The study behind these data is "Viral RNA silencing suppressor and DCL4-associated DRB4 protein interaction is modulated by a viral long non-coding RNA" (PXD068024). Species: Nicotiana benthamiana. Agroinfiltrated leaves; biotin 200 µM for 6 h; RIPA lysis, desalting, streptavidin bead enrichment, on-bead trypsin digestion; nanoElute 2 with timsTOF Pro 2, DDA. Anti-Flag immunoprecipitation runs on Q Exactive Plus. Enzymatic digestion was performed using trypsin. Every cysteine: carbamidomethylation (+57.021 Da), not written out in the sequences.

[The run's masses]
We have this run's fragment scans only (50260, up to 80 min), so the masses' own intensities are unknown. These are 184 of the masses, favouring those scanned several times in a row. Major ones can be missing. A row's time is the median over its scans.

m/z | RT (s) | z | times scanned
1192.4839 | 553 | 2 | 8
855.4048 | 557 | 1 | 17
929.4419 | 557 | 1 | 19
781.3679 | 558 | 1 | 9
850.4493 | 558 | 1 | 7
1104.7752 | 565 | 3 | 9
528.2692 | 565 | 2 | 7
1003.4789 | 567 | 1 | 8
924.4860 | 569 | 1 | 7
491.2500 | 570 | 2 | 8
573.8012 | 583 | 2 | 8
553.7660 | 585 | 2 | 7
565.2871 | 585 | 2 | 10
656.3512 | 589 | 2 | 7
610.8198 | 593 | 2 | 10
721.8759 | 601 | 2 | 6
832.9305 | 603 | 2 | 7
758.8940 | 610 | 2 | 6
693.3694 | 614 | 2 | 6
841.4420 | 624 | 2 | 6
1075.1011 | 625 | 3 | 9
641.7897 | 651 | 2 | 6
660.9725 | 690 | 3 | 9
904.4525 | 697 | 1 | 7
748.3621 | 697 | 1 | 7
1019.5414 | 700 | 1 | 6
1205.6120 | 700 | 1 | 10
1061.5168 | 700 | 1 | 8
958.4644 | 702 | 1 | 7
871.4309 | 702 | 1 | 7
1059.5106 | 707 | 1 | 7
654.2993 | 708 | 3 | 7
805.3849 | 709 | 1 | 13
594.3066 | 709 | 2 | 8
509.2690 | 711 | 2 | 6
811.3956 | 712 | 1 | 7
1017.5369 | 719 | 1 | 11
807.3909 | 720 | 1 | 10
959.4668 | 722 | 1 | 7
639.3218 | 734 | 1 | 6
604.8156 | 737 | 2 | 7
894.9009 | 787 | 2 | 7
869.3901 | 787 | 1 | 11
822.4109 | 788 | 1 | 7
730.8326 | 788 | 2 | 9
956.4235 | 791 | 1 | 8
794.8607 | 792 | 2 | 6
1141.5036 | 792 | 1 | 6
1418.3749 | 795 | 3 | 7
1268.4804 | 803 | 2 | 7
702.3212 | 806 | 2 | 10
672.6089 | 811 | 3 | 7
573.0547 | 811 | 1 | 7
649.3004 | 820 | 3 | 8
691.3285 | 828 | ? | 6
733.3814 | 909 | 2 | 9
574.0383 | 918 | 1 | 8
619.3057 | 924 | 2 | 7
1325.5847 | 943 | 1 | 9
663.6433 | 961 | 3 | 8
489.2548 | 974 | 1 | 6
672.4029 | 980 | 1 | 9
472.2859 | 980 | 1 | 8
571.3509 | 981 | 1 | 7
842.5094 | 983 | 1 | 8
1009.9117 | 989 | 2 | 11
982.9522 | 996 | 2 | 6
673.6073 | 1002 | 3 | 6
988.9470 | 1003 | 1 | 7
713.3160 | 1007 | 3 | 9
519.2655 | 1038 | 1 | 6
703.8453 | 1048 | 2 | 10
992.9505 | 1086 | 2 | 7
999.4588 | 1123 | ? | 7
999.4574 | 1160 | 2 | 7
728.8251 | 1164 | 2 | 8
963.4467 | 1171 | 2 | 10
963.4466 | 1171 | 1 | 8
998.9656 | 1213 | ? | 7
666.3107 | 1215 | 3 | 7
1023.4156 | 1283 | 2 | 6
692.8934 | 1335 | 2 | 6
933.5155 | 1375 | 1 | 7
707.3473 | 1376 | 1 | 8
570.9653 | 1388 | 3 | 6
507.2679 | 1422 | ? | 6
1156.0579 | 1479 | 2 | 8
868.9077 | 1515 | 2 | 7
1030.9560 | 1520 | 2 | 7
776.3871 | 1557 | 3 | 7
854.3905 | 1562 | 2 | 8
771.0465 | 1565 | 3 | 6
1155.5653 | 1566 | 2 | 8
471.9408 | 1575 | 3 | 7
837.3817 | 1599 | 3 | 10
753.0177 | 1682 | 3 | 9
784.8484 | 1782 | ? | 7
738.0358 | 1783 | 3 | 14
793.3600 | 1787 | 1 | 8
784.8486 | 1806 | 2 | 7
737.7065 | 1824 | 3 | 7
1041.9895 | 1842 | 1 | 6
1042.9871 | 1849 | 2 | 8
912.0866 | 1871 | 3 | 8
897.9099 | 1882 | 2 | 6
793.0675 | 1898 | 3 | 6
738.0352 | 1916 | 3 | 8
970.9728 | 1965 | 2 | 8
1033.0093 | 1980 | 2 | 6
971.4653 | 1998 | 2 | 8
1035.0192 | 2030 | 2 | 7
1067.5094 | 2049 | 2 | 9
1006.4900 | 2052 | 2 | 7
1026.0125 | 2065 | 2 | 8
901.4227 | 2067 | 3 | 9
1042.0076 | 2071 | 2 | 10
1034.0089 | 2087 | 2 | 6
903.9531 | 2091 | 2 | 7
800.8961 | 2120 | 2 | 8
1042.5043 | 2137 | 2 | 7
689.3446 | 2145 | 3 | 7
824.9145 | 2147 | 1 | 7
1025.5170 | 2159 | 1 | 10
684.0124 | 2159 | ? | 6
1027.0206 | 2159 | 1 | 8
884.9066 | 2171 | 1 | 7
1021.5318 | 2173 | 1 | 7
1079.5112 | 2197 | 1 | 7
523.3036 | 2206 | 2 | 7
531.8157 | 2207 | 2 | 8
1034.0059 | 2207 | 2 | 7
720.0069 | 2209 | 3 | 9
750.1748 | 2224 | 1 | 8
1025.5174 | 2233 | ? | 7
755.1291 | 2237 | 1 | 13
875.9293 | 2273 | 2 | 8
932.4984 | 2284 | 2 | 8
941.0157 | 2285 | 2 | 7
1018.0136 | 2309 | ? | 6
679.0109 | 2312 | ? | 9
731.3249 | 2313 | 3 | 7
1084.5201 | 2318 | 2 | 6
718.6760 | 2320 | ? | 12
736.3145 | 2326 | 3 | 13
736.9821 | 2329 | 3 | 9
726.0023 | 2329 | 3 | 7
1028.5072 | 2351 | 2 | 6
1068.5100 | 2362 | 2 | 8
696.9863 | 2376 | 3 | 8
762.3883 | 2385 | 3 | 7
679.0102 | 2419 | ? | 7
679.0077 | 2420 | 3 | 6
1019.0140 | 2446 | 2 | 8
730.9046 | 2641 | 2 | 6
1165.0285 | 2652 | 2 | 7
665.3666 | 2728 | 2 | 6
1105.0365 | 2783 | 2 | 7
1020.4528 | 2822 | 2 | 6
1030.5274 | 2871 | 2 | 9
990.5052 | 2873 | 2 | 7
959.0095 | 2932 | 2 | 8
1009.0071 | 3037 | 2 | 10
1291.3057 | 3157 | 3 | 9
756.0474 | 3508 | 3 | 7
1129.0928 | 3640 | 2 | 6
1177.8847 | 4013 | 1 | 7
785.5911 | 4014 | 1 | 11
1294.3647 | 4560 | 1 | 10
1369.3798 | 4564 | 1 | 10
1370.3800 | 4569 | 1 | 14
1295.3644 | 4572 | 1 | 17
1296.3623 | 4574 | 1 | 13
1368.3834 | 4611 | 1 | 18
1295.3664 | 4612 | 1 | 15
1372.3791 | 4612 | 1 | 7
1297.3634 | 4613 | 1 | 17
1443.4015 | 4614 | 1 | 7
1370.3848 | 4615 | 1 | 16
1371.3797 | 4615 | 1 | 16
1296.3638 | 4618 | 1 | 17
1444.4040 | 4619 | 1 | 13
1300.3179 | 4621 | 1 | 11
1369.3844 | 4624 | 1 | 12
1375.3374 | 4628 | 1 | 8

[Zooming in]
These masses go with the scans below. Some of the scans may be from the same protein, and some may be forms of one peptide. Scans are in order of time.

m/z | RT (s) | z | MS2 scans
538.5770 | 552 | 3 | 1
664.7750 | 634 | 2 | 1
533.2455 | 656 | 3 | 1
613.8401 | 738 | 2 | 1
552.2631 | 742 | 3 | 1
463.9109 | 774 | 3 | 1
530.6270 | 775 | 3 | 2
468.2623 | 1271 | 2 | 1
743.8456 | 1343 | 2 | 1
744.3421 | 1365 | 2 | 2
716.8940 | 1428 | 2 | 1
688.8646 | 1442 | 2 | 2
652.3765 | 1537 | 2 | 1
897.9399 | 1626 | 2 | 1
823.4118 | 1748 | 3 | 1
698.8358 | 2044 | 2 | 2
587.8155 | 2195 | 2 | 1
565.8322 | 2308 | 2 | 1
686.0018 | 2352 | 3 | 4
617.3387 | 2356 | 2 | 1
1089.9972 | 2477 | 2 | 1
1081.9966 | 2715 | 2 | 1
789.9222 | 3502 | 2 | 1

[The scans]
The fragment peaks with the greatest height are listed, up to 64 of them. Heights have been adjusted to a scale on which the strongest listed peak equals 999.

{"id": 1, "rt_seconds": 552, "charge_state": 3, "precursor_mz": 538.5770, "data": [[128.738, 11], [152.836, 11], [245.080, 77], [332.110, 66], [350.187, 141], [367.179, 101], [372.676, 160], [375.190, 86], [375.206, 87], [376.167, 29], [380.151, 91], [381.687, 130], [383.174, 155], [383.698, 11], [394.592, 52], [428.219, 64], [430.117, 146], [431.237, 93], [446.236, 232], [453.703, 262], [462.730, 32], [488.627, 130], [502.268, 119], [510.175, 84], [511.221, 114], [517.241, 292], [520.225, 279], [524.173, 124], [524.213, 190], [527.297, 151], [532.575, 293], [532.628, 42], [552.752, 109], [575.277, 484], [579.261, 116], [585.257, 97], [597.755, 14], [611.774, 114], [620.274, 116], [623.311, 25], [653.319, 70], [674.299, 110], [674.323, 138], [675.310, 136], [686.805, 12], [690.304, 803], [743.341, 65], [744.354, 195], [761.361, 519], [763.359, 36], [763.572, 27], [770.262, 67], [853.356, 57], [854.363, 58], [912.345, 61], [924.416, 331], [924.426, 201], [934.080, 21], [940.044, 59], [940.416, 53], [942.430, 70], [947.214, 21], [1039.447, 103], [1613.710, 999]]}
What it could be:
- LRGAEM(ox)SYDEAEAR, probability 0.99
Protein: Coiled-coil domain-containing protein SCD2 isoform X2 (LOC107831161, A0AC58SPP7, Nicotiana tabacum)
Assigned peaks:
m/z 372.676: b7-NH3++
m/z 375.206: y3
m/z 428.219: y4-H2O
m/z 446.236: y4
m/z 453.703: b8-H2O++
m/z 511.221: b9-H2O++
m/z 520.225: b9++
m/z 527.297: b5
m/z 532.575: precursor-H2O+++
m/z 575.277: y5
m/z 620.274: b11++
m/z 674.323: b6
m/z 690.304: y6
m/z 743.341: b7-H2O
m/z 761.361: b7
m/z 853.356: y7
m/z 854.363: y7 13C
m/z 924.426: b8
m/z 940.416: y8
m/z 1039.447: b9

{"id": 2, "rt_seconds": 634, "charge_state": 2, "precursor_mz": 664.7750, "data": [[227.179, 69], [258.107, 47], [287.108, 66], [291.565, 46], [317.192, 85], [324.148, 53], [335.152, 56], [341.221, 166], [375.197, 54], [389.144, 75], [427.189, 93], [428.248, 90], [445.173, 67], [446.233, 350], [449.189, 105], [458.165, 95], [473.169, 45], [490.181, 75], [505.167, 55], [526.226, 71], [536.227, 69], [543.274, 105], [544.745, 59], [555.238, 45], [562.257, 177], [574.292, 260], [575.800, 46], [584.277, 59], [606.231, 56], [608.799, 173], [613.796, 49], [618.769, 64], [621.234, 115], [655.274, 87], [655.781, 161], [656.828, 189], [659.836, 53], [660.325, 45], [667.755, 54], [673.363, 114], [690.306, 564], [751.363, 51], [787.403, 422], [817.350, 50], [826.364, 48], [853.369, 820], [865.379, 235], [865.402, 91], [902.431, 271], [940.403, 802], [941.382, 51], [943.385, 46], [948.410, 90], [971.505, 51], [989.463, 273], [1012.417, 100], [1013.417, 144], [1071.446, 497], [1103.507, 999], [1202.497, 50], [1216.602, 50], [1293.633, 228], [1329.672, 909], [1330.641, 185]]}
Compared with scan 1, the neutral mass is about 285.17 Da lighter. The peaks in common include that scan's y3, y4, y6, y7 and y8. Moved by the same mass: scan 1's b6 to 389.144 (b4 here).
What it could be:
- GAEMSYDEAEAR, probability 0.99
Protein: Coiled-coil domain-containing protein SCD2 isoform X2 (LOC107831161, A0AC58SPP7, Nicotiana tabacum)
Assigned peaks:
m/z 258.107: b3
m/z 375.197: y3
m/z 389.144: b4
m/z 427.189: y7++
m/z 446.233: y4
m/z 458.165: b5-H2O
m/z 536.227: y9++
m/z 621.234: b6-H2O
m/z 655.781: precursor-H2O++
m/z 690.306: y6
m/z 853.369: y7
m/z 940.403: y8
m/z 1071.446: y9
Probably mixed in: IINSDNVQEAAR, charge 2, m/z 665.34; its peaks: y3 317.192, b3 341.221, b4 428.248, b5 543.274, y5 574.292, y6 673.363, y7 787.403, y8 902.431, y9 989.463, y10 1103.507

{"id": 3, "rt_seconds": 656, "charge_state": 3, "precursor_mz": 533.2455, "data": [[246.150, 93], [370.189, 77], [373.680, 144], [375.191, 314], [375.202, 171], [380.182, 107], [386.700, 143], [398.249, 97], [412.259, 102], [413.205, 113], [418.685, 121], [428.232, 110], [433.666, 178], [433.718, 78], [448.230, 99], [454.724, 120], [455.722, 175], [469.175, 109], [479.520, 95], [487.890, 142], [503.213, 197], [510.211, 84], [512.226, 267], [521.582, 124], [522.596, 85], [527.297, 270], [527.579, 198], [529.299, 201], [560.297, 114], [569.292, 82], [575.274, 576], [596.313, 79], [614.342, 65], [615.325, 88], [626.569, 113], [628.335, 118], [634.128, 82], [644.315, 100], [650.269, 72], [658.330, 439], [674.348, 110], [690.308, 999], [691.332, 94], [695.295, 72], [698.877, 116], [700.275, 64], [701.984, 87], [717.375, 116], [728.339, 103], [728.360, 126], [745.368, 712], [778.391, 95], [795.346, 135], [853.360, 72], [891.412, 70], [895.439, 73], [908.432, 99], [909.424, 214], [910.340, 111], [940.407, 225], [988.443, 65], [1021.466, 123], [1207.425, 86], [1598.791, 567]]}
Compared with scan 1, the neutral mass is about 15.99 Da lighter. Shared peaks include that scan's b5, y3, y5, y6, y7 and y8. Shifted by that mass, divided by the ion's charge: scan 1's b6 to 658.330, b7 to 745.368, b8 to 908.432, b9++ to 512.226.
What it could be:
- LRGAEMSYDEAEAR, probability 0.99
Protein: Coiled-coil domain-containing protein SCD2 isoform X2 (LOC107831161, A0AC58SPP7, Nicotiana tabacum)
Assigned peaks:
m/z 375.202: y3
m/z 398.249: b4
m/z 428.232: y4-H2O
m/z 454.724: b8++
m/z 512.226: b9++
m/z 527.297: b5
m/z 527.579: precursor-NH3+++
m/z 575.274: y5
m/z 658.330: b6
m/z 690.308: y6
m/z 717.375: a7
m/z 728.339: b7-NH3
m/z 745.368: b7
m/z 853.360: y7
m/z 891.412: b8-NH3
m/z 908.432: b8
m/z 940.407: y8

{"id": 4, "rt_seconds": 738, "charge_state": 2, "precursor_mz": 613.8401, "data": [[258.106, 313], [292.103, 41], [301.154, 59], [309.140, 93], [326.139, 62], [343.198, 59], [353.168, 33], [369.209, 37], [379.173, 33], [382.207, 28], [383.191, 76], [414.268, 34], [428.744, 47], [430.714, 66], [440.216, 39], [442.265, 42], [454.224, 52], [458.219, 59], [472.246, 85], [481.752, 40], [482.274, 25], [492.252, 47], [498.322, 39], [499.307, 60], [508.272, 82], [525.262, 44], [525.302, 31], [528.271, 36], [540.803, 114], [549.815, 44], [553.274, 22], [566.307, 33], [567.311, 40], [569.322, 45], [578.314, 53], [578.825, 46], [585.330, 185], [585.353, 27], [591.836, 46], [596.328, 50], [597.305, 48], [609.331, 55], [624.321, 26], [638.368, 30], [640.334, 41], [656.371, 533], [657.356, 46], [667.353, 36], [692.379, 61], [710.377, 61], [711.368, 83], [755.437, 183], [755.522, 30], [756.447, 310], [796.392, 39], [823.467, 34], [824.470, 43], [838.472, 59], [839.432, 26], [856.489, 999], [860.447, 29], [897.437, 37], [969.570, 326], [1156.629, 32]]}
What it could be:
- AGEITVASHTLK, probability 0.99
Protein: isoleucine--tRNA ligase (LOC104211948, A0A1U7VC65, Nicotiana sylvestris)
Assigned peaks:
m/z 258.106: b3
m/z 428.744: y8++
m/z 454.224: b5-H2O
m/z 472.246: b5
m/z 540.803: y10-H2O++
m/z 549.815: y10++
m/z 569.322: y11-H2O++
m/z 578.314: y11++
m/z 585.330: y5
m/z 638.368: y6-H2O
m/z 656.371: y6
m/z 711.368: b8-H2O
m/z 755.437: y7
m/z 838.472: y8-H2O
m/z 856.489: y8
m/z 969.570: y9

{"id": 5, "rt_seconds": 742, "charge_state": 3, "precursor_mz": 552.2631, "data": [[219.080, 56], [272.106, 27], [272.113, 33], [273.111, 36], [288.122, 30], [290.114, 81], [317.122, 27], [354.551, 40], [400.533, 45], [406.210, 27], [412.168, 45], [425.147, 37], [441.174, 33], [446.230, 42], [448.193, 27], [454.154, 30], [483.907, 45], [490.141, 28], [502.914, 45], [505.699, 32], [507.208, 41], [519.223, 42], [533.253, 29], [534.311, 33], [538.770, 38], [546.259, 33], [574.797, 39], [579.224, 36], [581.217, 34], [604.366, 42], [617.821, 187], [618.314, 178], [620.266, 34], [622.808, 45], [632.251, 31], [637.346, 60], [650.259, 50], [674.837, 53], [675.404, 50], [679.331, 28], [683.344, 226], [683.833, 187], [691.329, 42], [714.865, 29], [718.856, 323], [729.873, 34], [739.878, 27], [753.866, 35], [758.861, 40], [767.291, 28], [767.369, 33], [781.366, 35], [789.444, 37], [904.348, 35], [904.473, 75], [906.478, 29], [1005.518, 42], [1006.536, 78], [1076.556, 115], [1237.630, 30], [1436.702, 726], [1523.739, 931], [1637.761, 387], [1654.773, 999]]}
What it could be: unknown

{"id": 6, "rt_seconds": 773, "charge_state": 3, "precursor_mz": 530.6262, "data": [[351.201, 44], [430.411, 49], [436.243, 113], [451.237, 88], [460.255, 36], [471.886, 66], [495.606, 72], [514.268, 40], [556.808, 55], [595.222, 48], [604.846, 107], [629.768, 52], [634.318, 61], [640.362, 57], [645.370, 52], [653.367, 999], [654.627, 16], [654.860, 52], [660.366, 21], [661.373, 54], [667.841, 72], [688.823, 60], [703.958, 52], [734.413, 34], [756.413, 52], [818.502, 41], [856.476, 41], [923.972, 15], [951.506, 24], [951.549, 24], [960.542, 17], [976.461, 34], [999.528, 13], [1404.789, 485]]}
What it could be:
- ANVPTRPPPSIPSTR, probability 0.90
Protein: a variant or close relative of Coiled-coil domain-containing protein SCD2 isoform X2 (LOC107831161, A0AC58SPP7, Nicotiana tabacum)
Assigned peaks:
m/z 460.255: y4
m/z 556.808: b11-H2O++
m/z 604.846: y11++
m/z 653.367: y12++
m/z 660.366: y6
m/z 999.528: b10-H2O
m/z 1404.789: y13

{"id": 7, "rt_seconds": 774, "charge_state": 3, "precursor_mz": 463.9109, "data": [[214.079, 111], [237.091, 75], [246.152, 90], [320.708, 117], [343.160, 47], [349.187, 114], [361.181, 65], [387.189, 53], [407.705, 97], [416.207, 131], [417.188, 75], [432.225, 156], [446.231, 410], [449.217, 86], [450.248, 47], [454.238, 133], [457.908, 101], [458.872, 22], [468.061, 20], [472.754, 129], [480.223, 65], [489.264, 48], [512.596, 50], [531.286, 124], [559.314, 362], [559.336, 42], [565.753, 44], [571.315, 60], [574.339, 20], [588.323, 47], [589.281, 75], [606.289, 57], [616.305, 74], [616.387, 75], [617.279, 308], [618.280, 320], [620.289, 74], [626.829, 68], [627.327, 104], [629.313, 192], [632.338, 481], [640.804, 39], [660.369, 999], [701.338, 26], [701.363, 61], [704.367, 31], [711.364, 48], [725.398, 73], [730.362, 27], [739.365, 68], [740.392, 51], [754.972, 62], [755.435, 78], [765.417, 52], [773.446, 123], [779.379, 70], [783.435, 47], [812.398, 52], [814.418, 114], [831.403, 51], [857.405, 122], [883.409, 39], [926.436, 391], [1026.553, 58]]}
What it could be:
- HNIDHITIPSSR, probability 0.99
Protein: isoleucine--tRNA ligase (LOC104211948, A0A1U7VC65, Nicotiana sylvestris)
Assigned peaks:
m/z 343.160: internal NID
m/z 349.187: y3
m/z 416.207: b7++
m/z 446.231: y4
m/z 457.908: precursor-H2O+++
m/z 472.754: b8++
m/z 480.223: b4
m/z 559.314: y5
m/z 589.281: a5
m/z 617.279: b5
m/z 626.829: y11++
m/z 627.327: y11++ 13C
m/z 660.369: y6
m/z 730.362: b6
m/z 755.435: y7-H2O
m/z 773.446: y7
m/z 831.403: b7

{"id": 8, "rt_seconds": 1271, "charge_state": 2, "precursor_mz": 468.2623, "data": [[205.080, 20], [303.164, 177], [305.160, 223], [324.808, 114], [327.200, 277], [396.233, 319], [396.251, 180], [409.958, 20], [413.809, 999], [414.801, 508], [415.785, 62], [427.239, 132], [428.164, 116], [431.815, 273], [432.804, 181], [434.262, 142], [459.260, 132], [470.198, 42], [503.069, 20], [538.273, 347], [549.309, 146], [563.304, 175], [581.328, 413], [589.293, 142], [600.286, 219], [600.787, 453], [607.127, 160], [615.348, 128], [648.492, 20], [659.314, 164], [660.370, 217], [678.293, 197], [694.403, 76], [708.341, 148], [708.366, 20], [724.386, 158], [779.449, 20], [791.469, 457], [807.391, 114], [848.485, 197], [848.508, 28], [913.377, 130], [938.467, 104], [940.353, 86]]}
What it could be:
- SGPLFISSK, probability 0.70
- SGPLFLSSK, probability 0.30
These differ only by I and L, which have the same mass.
Protein: Rho GTPase-activating protein 7-like (LOC104243488, A0A1U7Y4V4, Nicotiana sylvestris)
Assigned peaks (best match):
m/z 303.164: y3-H2O
m/z 396.233: y7++
m/z 434.262: y4
m/z 459.260: precursor-H2O++
m/z 581.328: y5
m/z 615.348: b6
m/z 694.403: y6
m/z 791.469: y7
m/z 848.485: y8

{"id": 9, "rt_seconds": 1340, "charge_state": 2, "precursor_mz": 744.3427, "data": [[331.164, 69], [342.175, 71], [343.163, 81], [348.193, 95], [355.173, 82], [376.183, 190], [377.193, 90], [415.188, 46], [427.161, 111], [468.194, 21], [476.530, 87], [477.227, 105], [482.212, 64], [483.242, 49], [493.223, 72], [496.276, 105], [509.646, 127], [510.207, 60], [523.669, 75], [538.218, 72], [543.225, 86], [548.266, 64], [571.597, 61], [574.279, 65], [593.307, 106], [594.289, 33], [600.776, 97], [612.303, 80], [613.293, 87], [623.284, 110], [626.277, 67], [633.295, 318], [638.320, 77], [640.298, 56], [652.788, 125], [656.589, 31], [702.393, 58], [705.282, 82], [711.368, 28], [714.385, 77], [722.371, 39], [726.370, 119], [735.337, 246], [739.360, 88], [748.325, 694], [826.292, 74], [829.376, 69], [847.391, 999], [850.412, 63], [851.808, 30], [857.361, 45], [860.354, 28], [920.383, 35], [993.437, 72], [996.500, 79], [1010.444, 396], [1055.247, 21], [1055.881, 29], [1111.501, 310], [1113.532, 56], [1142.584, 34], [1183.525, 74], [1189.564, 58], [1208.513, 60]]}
What it could be:
- FDITYVDSNQER via the M+1 peak, probability 0.99
Protein: threonine--tRNA ligase (LOC104241980, A0A1U7Y022, Nicotiana sylvestris)
Assigned peaks:
m/z 348.193: a3
m/z 376.183: b3
m/z 415.188: y3-NH3
m/z 477.227: b4
m/z 612.303: a5
m/z 633.295: y5
m/z 640.298: b5
m/z 711.368: a6
m/z 735.337: precursor-NH3++
m/z 739.360: b6
m/z 748.325: y6
m/z 829.376: y7-H2O
m/z 847.391: y7
m/z 993.437: y8-NH3
m/z 1010.444: y8
m/z 1111.501: y9
m/z 1183.525: b10

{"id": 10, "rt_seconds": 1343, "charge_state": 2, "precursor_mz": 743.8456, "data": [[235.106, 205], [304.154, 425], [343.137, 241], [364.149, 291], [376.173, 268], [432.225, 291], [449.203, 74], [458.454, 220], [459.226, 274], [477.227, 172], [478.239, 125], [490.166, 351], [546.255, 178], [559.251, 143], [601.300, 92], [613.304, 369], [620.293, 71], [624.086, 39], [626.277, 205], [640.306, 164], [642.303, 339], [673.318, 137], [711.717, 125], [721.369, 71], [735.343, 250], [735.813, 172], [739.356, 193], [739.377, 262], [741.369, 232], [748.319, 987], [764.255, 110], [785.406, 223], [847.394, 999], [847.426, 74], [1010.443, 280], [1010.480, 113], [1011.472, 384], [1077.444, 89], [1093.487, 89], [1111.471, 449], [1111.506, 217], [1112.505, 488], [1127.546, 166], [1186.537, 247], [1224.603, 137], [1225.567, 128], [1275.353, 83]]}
What it could be:
- FDITYVDSNQER, probability 0.99
Protein: threonine--tRNA ligase (LOC104241980, A0A1U7Y022, Nicotiana sylvestris)
Assigned peaks:
m/z 235.106: a2
m/z 432.225: y3
m/z 459.226: b4-H2O
m/z 477.227: b4
m/z 546.255: y4
m/z 640.306: b5
m/z 721.369: b6-H2O
m/z 735.343: precursor-NH3++
m/z 739.356: b6
m/z 748.319: y6
m/z 847.394: y7
m/z 1010.443: y8
m/z 1093.487: y9-H2O
m/z 1111.506: y9
m/z 1224.603: y10

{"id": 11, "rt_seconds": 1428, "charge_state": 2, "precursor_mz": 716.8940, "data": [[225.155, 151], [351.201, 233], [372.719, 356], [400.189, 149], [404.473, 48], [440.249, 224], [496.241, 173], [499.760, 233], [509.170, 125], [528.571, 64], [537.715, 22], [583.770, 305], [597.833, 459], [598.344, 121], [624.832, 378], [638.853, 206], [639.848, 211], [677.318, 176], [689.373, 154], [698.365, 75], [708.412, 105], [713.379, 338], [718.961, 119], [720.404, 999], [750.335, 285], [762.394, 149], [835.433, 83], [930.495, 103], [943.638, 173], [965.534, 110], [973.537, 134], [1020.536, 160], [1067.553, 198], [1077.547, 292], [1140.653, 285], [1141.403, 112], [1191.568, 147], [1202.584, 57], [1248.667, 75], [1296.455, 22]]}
What it could be:
- IKNEIDPSLTFR, probability 0.90
Protein: Succinate dehydrogenase [ubiquinone] iron-sulfur subunit, mitochondrial (LOC104246486, A0A1U7YF66, Nicotiana sylvestris)
Assigned peaks:
m/z 225.155: b2-NH3
m/z 598.344: b5
m/z 713.379: b6
m/z 720.404: y6
m/z 835.433: y7
m/z 930.495: y8-H2O
m/z 1077.547: y9

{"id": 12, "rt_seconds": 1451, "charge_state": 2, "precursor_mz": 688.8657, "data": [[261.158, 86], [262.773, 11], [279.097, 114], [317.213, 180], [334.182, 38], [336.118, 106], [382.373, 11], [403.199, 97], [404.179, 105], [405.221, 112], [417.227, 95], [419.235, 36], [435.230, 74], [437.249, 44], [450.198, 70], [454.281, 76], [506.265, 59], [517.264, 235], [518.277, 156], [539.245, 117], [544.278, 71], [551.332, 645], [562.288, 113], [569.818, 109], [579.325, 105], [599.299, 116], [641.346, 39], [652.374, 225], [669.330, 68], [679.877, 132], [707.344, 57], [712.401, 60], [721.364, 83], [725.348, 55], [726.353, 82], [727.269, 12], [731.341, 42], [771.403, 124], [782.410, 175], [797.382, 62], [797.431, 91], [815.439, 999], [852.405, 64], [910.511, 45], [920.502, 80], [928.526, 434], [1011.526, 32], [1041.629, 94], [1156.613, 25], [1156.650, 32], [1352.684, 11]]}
What it could be:
- GYDLLYTPHVAK, probability 0.99
Protein: threonine--tRNA ligase (LOC104241980, A0A1U7Y022, Nicotiana sylvestris)
Assigned peaks:
m/z 279.097: internal YD
m/z 317.213: y3
m/z 336.118: b3
m/z 437.249: y4-NH3
m/z 454.281: y4
m/z 544.278: b5-H2O
m/z 551.332: y5
m/z 562.288: b5
m/z 569.818: y10-H2O++
m/z 652.374: y6
m/z 707.344: b6-H2O
m/z 725.348: b6
m/z 797.431: y7-H2O
m/z 815.439: y7
m/z 910.511: y8-H2O
m/z 928.526: y8
m/z 1041.629: y9
m/z 1156.650: y10

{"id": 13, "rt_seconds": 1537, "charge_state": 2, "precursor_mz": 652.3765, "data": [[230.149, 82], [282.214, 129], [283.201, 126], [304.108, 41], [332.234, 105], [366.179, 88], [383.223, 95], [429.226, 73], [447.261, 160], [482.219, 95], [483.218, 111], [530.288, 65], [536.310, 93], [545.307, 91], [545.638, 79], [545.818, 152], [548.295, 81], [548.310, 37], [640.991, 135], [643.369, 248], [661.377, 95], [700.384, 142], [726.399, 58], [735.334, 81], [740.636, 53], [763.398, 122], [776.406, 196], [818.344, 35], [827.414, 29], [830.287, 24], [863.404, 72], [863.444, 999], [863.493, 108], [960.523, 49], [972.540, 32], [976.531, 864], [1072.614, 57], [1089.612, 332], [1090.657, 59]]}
What it could be:
- TLLISDLTN(deam)GKK, probability 0.98
Protein: Glutaredoxin-dependent peroxiredoxin (LOC104222102, A0A1U7VYZ2, Nicotiana sylvestris)
Assigned peaks:
m/z 332.234: y3
m/z 447.261: y4
m/z 530.288: y5-H2O
m/z 536.310: y10-H2O++
m/z 545.307: y10++
m/z 548.310: y5
m/z 643.369: b6
m/z 661.377: y6
m/z 776.406: y7
m/z 863.444: y8
m/z 972.540: b9
m/z 976.531: y9
m/z 1089.612: y10

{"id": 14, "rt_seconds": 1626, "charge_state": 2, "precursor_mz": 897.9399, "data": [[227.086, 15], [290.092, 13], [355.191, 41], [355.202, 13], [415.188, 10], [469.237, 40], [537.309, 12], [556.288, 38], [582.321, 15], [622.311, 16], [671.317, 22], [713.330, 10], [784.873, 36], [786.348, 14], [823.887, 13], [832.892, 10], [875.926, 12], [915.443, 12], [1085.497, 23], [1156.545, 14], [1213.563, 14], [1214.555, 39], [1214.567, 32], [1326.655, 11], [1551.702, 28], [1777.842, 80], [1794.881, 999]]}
What it could be:
- (ac)-ALQNIGAGNKDDAFYR, probability 0.99
Protein: Probable eukaryotic translation initiation factor 5-1 (LOC104219057, A0A1U7W165, Nicotiana sylvestris)
Assigned peaks:
m/z 355.202: b3
m/z 469.237: b4
m/z 556.288: y4
m/z 582.321: b5
m/z 622.311: b6-NH3
m/z 671.317: y5
m/z 784.873: y14++
m/z 786.348: y6
m/z 832.892: y15-NH3++
m/z 1085.497: y9
m/z 1156.545: y10
m/z 1213.563: y11
m/z 1326.655: y12
m/z 1551.702: y14-NH3
m/z 1794.881: precursor

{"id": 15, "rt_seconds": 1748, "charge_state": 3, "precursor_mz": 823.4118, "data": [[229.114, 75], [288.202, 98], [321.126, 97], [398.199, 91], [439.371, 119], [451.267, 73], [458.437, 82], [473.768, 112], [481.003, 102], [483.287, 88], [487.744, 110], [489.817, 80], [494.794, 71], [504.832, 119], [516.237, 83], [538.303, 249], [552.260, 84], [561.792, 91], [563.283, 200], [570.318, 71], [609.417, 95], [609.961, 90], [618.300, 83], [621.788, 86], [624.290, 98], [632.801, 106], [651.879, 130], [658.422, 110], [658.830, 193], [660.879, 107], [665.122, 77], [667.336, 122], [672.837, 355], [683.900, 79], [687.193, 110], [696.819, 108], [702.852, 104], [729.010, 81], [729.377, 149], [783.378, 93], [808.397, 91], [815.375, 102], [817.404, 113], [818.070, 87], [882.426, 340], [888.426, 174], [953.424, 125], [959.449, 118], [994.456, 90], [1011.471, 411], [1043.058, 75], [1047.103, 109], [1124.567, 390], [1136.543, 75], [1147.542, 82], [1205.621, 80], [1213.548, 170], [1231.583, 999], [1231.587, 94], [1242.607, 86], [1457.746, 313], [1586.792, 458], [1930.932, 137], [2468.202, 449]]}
What it could be:
- SLDEDKTVSQQILESQESYIR, probability 0.99
Protein: isoleucine--tRNA ligase (LOC104211948, A0A1U7VC65, Nicotiana sylvestris)
Assigned peaks:
m/z 288.202: y2
m/z 398.199: y6++
m/z 451.267: y3
m/z 538.303: y4
m/z 552.260: b10++
m/z 667.336: y5
m/z 672.837: b12++
m/z 729.377: b13++
m/z 817.404: precursor-H2O+++
m/z 882.426: y7
m/z 888.426: b8
m/z 994.456: y8-NH3
m/z 1011.471: y8
m/z 1124.567: y9
m/z 1147.542: b20++
m/z 1213.548: b11-H2O
m/z 1231.583: b11
m/z 1457.746: b13
m/z 1586.792: b14
m/z 1930.932: b17
m/z 2468.202: precursor

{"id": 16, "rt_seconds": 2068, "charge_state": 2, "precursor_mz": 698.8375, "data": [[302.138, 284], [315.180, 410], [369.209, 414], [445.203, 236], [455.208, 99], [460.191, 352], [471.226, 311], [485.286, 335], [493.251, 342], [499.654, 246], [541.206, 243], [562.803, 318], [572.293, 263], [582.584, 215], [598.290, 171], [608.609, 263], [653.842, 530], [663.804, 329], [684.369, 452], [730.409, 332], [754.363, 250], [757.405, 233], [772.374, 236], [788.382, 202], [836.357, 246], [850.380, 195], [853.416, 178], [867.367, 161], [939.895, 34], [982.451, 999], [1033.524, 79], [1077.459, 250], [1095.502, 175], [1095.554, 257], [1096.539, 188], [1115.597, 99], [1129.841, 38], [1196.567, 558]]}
What it could be:
- AETLEDLYEWK, probability 0.99
Protein: Rho GTPase-activating protein 7-like (LOC104243488, A0A1U7Y4V4, Nicotiana sylvestris)
Assigned peaks:
m/z 302.138: b3
m/z 445.203: y3-NH3
m/z 754.363: b7-H2O
m/z 772.374: b7
m/z 853.416: y6
m/z 982.451: y7
m/z 1095.554: y8
m/z 1196.567: y9

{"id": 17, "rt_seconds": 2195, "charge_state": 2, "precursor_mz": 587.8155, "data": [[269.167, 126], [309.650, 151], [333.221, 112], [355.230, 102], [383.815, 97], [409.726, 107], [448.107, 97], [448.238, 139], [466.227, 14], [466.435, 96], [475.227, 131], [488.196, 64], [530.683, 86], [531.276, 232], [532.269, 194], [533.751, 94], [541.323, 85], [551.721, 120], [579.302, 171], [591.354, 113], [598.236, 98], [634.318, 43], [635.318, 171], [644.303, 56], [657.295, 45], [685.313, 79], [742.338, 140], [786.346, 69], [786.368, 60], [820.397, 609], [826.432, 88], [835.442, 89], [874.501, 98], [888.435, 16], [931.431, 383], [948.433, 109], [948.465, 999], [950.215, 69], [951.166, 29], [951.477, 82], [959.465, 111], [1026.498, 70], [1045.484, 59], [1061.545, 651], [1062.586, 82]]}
What it could be:
- ILQWWDSVK, probability 0.99
Protein: isoleucine--tRNA ligase (LOC104211948, A0A1U7VC65, Nicotiana sylvestris)
Assigned peaks:
m/z 355.230: b3
m/z 448.238: y4
m/z 466.227: y7-NH3++
m/z 488.196: internal WWD
m/z 531.276: y8++
m/z 541.323: b4
m/z 579.302: precursor-NH3++
m/z 634.318: y5
m/z 820.397: y6
m/z 931.431: y7-NH3
m/z 948.465: y7
m/z 1061.545: y8

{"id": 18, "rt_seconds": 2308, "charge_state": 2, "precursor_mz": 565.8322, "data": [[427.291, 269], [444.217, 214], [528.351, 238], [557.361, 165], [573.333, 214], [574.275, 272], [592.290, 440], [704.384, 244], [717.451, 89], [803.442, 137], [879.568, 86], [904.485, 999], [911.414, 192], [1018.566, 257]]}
What it could be:
- LLTVLFPDGR, probability 0.90
Protein: Rho GTPase-activating protein 7-like (LOC104243488, A0A1U7Y4V4, Nicotiana sylvestris)
Assigned peaks:
m/z 427.291: b4
m/z 444.217: y4
m/z 704.384: y6
m/z 803.442: y7
m/z 904.485: y8

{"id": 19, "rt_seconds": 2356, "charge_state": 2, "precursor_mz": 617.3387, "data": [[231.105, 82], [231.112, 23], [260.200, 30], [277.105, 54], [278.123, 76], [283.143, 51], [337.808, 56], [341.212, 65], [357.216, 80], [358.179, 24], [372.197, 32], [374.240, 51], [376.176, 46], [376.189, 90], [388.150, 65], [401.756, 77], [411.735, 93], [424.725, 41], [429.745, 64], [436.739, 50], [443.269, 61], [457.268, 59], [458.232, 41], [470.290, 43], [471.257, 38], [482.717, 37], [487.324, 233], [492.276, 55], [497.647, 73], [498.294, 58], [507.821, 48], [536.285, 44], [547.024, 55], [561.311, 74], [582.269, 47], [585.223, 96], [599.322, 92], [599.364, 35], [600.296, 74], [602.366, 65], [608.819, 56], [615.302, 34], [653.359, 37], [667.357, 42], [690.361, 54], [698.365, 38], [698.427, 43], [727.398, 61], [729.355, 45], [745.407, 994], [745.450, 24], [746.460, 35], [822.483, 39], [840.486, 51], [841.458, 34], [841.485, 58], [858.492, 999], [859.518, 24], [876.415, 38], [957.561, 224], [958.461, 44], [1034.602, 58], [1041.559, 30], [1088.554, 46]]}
What it could be:
- EFVLEELNIK, probability 0.99
Protein: isoleucine--tRNA ligase (LOC104211948, A0A1U7VC65, Nicotiana sylvestris)
Assigned peaks:
m/z 260.200: y2
m/z 357.216: y3-NH3
m/z 358.179: b3-H2O
m/z 374.240: y3
m/z 376.189: b3
m/z 429.745: y7++
m/z 471.257: b4-H2O
m/z 487.324: y4
m/z 600.296: b5-H2O
m/z 608.819: precursor-NH3++
m/z 727.398: y6-H2O
m/z 729.355: b6-H2O
m/z 745.407: y6
m/z 840.486: y7-H2O
m/z 841.458: y7-NH3
m/z 858.492: y7
m/z 957.561: y8

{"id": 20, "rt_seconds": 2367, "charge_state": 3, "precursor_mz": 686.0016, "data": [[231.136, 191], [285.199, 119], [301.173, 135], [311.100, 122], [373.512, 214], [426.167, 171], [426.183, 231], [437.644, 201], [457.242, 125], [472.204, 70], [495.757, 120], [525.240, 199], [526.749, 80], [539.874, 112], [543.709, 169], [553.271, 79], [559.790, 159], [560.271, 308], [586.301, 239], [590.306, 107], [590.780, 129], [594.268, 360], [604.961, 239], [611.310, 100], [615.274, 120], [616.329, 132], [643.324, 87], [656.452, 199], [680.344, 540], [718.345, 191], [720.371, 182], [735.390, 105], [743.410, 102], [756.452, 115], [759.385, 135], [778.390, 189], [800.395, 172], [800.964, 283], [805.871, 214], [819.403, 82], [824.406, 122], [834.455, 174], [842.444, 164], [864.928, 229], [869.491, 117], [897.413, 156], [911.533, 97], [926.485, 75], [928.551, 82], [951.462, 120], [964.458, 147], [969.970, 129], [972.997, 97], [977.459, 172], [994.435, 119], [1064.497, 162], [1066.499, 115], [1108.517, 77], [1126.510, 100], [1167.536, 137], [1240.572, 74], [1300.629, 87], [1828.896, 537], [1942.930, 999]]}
What it could be: unidentified

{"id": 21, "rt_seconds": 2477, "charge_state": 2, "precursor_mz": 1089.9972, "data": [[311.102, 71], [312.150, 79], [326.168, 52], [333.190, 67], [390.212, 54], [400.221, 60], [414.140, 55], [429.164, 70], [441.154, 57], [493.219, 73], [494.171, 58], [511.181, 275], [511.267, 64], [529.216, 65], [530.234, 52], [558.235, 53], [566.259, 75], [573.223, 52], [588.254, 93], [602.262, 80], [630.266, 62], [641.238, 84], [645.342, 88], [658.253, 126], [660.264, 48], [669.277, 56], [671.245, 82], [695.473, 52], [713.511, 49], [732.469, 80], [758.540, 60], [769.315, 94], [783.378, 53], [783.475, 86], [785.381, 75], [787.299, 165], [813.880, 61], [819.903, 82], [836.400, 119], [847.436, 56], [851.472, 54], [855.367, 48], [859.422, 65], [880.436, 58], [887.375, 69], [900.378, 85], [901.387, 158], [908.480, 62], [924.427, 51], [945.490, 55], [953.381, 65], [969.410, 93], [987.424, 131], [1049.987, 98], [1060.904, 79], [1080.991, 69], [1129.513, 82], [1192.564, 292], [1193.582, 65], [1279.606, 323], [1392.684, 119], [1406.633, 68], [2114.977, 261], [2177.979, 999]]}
What it could be:
- YM(ox)EAFELSPEESEDVLFK, probability 0.90
Protein: Coiled-coil domain-containing protein SCD2 isoform X2 (LOC107831161, A0AC58SPP7, Nicotiana tabacum)
Assigned peaks:
m/z 311.102: b2
m/z 511.181: b4
m/z 658.253: b5
m/z 787.299: b6
m/z 900.378: b7
m/z 969.410: b8-H2O
m/z 987.424: b8
m/z 1080.991: precursor-H2O++
m/z 1192.564: y10
m/z 1279.606: y11
m/z 1392.684: y12

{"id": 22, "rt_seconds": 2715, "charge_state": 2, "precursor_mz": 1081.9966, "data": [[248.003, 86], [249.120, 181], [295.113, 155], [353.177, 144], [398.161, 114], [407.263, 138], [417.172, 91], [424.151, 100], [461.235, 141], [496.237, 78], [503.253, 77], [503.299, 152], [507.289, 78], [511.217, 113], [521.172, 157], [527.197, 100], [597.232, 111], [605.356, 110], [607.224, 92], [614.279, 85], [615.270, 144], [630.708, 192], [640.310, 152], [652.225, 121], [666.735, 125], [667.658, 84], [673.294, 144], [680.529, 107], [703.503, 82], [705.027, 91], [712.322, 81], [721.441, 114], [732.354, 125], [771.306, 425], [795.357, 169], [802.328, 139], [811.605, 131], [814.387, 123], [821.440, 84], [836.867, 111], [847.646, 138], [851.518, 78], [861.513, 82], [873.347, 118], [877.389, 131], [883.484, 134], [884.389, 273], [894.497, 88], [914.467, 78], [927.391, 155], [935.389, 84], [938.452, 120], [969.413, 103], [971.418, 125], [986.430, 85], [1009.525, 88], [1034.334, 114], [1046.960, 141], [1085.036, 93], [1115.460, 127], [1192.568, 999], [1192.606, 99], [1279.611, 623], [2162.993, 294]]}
Against scan 21, the neutral mass is about 16.00 Da lighter. Shared peaks include that scan's y10 and y11. Shifted by that mass: that scan's b6 to 771.306, b7 to 884.389, b8 to 971.418.
What it could be:
- YMEAFELSPEESEDVLFK, probability 0.90
Protein: Coiled-coil domain-containing protein SCD2 isoform X2 (LOC107831161, A0AC58SPP7, Nicotiana tabacum)
Assigned peaks:
m/z 295.113: b2
m/z 407.263: y3
m/z 424.151: b3
m/z 640.310: y11++
m/z 771.306: b6
m/z 884.389: b7
m/z 971.418: b8
m/z 1192.568: y10
m/z 1279.611: y11
m/z 2162.993: precursor

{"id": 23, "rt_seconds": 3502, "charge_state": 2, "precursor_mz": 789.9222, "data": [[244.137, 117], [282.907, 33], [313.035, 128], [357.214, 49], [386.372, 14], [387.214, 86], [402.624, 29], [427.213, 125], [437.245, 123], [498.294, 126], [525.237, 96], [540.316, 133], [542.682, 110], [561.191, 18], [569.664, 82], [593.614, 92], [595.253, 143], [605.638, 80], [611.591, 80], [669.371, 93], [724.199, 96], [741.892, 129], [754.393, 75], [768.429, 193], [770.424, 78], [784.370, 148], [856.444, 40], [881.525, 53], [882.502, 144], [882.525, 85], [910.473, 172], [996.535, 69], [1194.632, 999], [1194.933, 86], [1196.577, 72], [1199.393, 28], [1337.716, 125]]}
What it could be:
- AALEPTDLVEVFFK, probability 0.99
Protein: isoleucine--tRNA ligase (LOC104211948, A0A1U7VC65, Nicotiana sylvestris)
Assigned peaks:
m/z 540.316: y4
m/z 669.371: y5
m/z 754.393: y13++
m/z 768.429: y6
m/z 881.525: y7
m/z 910.473: b9
m/z 996.535: y8
m/z 1194.632: y10

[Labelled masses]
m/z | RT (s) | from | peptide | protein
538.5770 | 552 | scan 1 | LRGAEM(ox)SYDEAEAR | Coiled-coil domain-containing protein SCD2 isoform X2 (A0AC58SPP7)
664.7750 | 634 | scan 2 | GAEMSYDEAEAR | Coiled-coil domain-containing protein SCD2 isoform X2 (A0AC58SPP7)
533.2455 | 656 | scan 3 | LRGAEMSYDEAEAR | Coiled-coil domain-containing protein SCD2 isoform X2 (A0AC58SPP7)
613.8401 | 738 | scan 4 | AGEITVASHTLK | isoleucine--tRNA ligase (A0A1U7VC65)
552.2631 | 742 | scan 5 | not assigned | -
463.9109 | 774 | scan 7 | HNIDHITIPSSR | isoleucine--tRNA ligase (A0A1U7VC65)
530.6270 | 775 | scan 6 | ANVPTRPPPSIPSTR | a variant or close relative of Coiled-coil domain-containing protein SCD2 isoform X2 (A0AC58SPP7)
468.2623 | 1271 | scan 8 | SGPLFISSK (I or L uncertain) | Rho GTPase-activating protein 7-like (A0A1U7Y4V4)
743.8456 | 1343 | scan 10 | FDITYVDSNQER | threonine--tRNA ligase (A0A1U7Y022)
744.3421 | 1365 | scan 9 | FDITYVDSNQER via the M+1 peak | threonine--tRNA ligase (A0A1U7Y022)
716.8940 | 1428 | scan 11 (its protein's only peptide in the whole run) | IKNEIDPSLTFR | Succinate dehydrogenase [ubiquinone] iron-sulfur subunit, mitochondrial (A0A1U7YF66) (rests on one peptide)
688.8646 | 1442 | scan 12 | GYDLLYTPHVAK | threonine--tRNA ligase (A0A1U7Y022)
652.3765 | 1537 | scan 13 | TLLISDLTN(deam)GKK | Glutaredoxin-dependent peroxiredoxin (A0A1U7VYZ2)
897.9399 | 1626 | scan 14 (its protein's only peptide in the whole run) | (ac)-ALQNIGAGNKDDAFYR | Probable eukaryotic translation initiation factor 5-1 (A0A1U7W165) (rests on one peptide)
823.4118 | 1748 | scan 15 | SLDEDKTVSQQILESQESYIR | isoleucine--tRNA ligase (A0A1U7VC65)
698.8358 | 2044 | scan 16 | AETLEDLYEWK | Rho GTPase-activating protein 7-like (A0A1U7Y4V4)
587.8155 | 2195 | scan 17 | ILQWWDSVK | isoleucine--tRNA ligase (A0A1U7VC65)
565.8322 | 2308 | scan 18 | LLTVLFPDGR | Rho GTPase-activating protein 7-like (A0A1U7Y4V4)
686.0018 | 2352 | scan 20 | not assigned | -
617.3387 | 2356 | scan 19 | EFVLEELNIK | isoleucine--tRNA ligase (A0A1U7VC65)
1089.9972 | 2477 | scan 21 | YM(ox)EAFELSPEESEDVLFK | Coiled-coil domain-containing protein SCD2 isoform X2 (A0AC58SPP7)
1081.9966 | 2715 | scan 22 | YMEAFELSPEESEDVLFK | Coiled-coil domain-containing protein SCD2 isoform X2 (A0AC58SPP7)
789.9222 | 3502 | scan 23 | AALEPTDLVEVFFK | isoleucine--tRNA ligase (A0A1U7VC65)

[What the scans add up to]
- Scans 1, 2, 3, 6, 21 and 22: 4 peptides of Coiled-coil domain-containing protein SCD2 isoform X2 (LOC107831161, A0AC58SPP7, Nicotiana tabacum) or of its close relatives.
- Scans 4, 7, 15, 17, 19 and 23: 6 peptides of isoleucine--tRNA ligase (LOC104211948, A0A1U7VC65, Nicotiana sylvestris). These scans cover residues 19-27, 532-543, 896-905, 957-968 and 1029-1063 of its 1182 residues.
- Scans 8, 16 and 18: 3 peptides of Rho GTPase-activating protein 7-like (LOC104243488, A0A1U7Y4V4, Nicotiana sylvestris). These scans cover residues 24-32, 91-100 and 109-119 of its 581 residues.
- Scans 9, 10 and 12: 2 peptides of threonine--tRNA ligase (LOC104241980, A0A1U7Y022, Nicotiana sylvestris). These scans cover residues 328-339 and 533-544 of its 677 residues.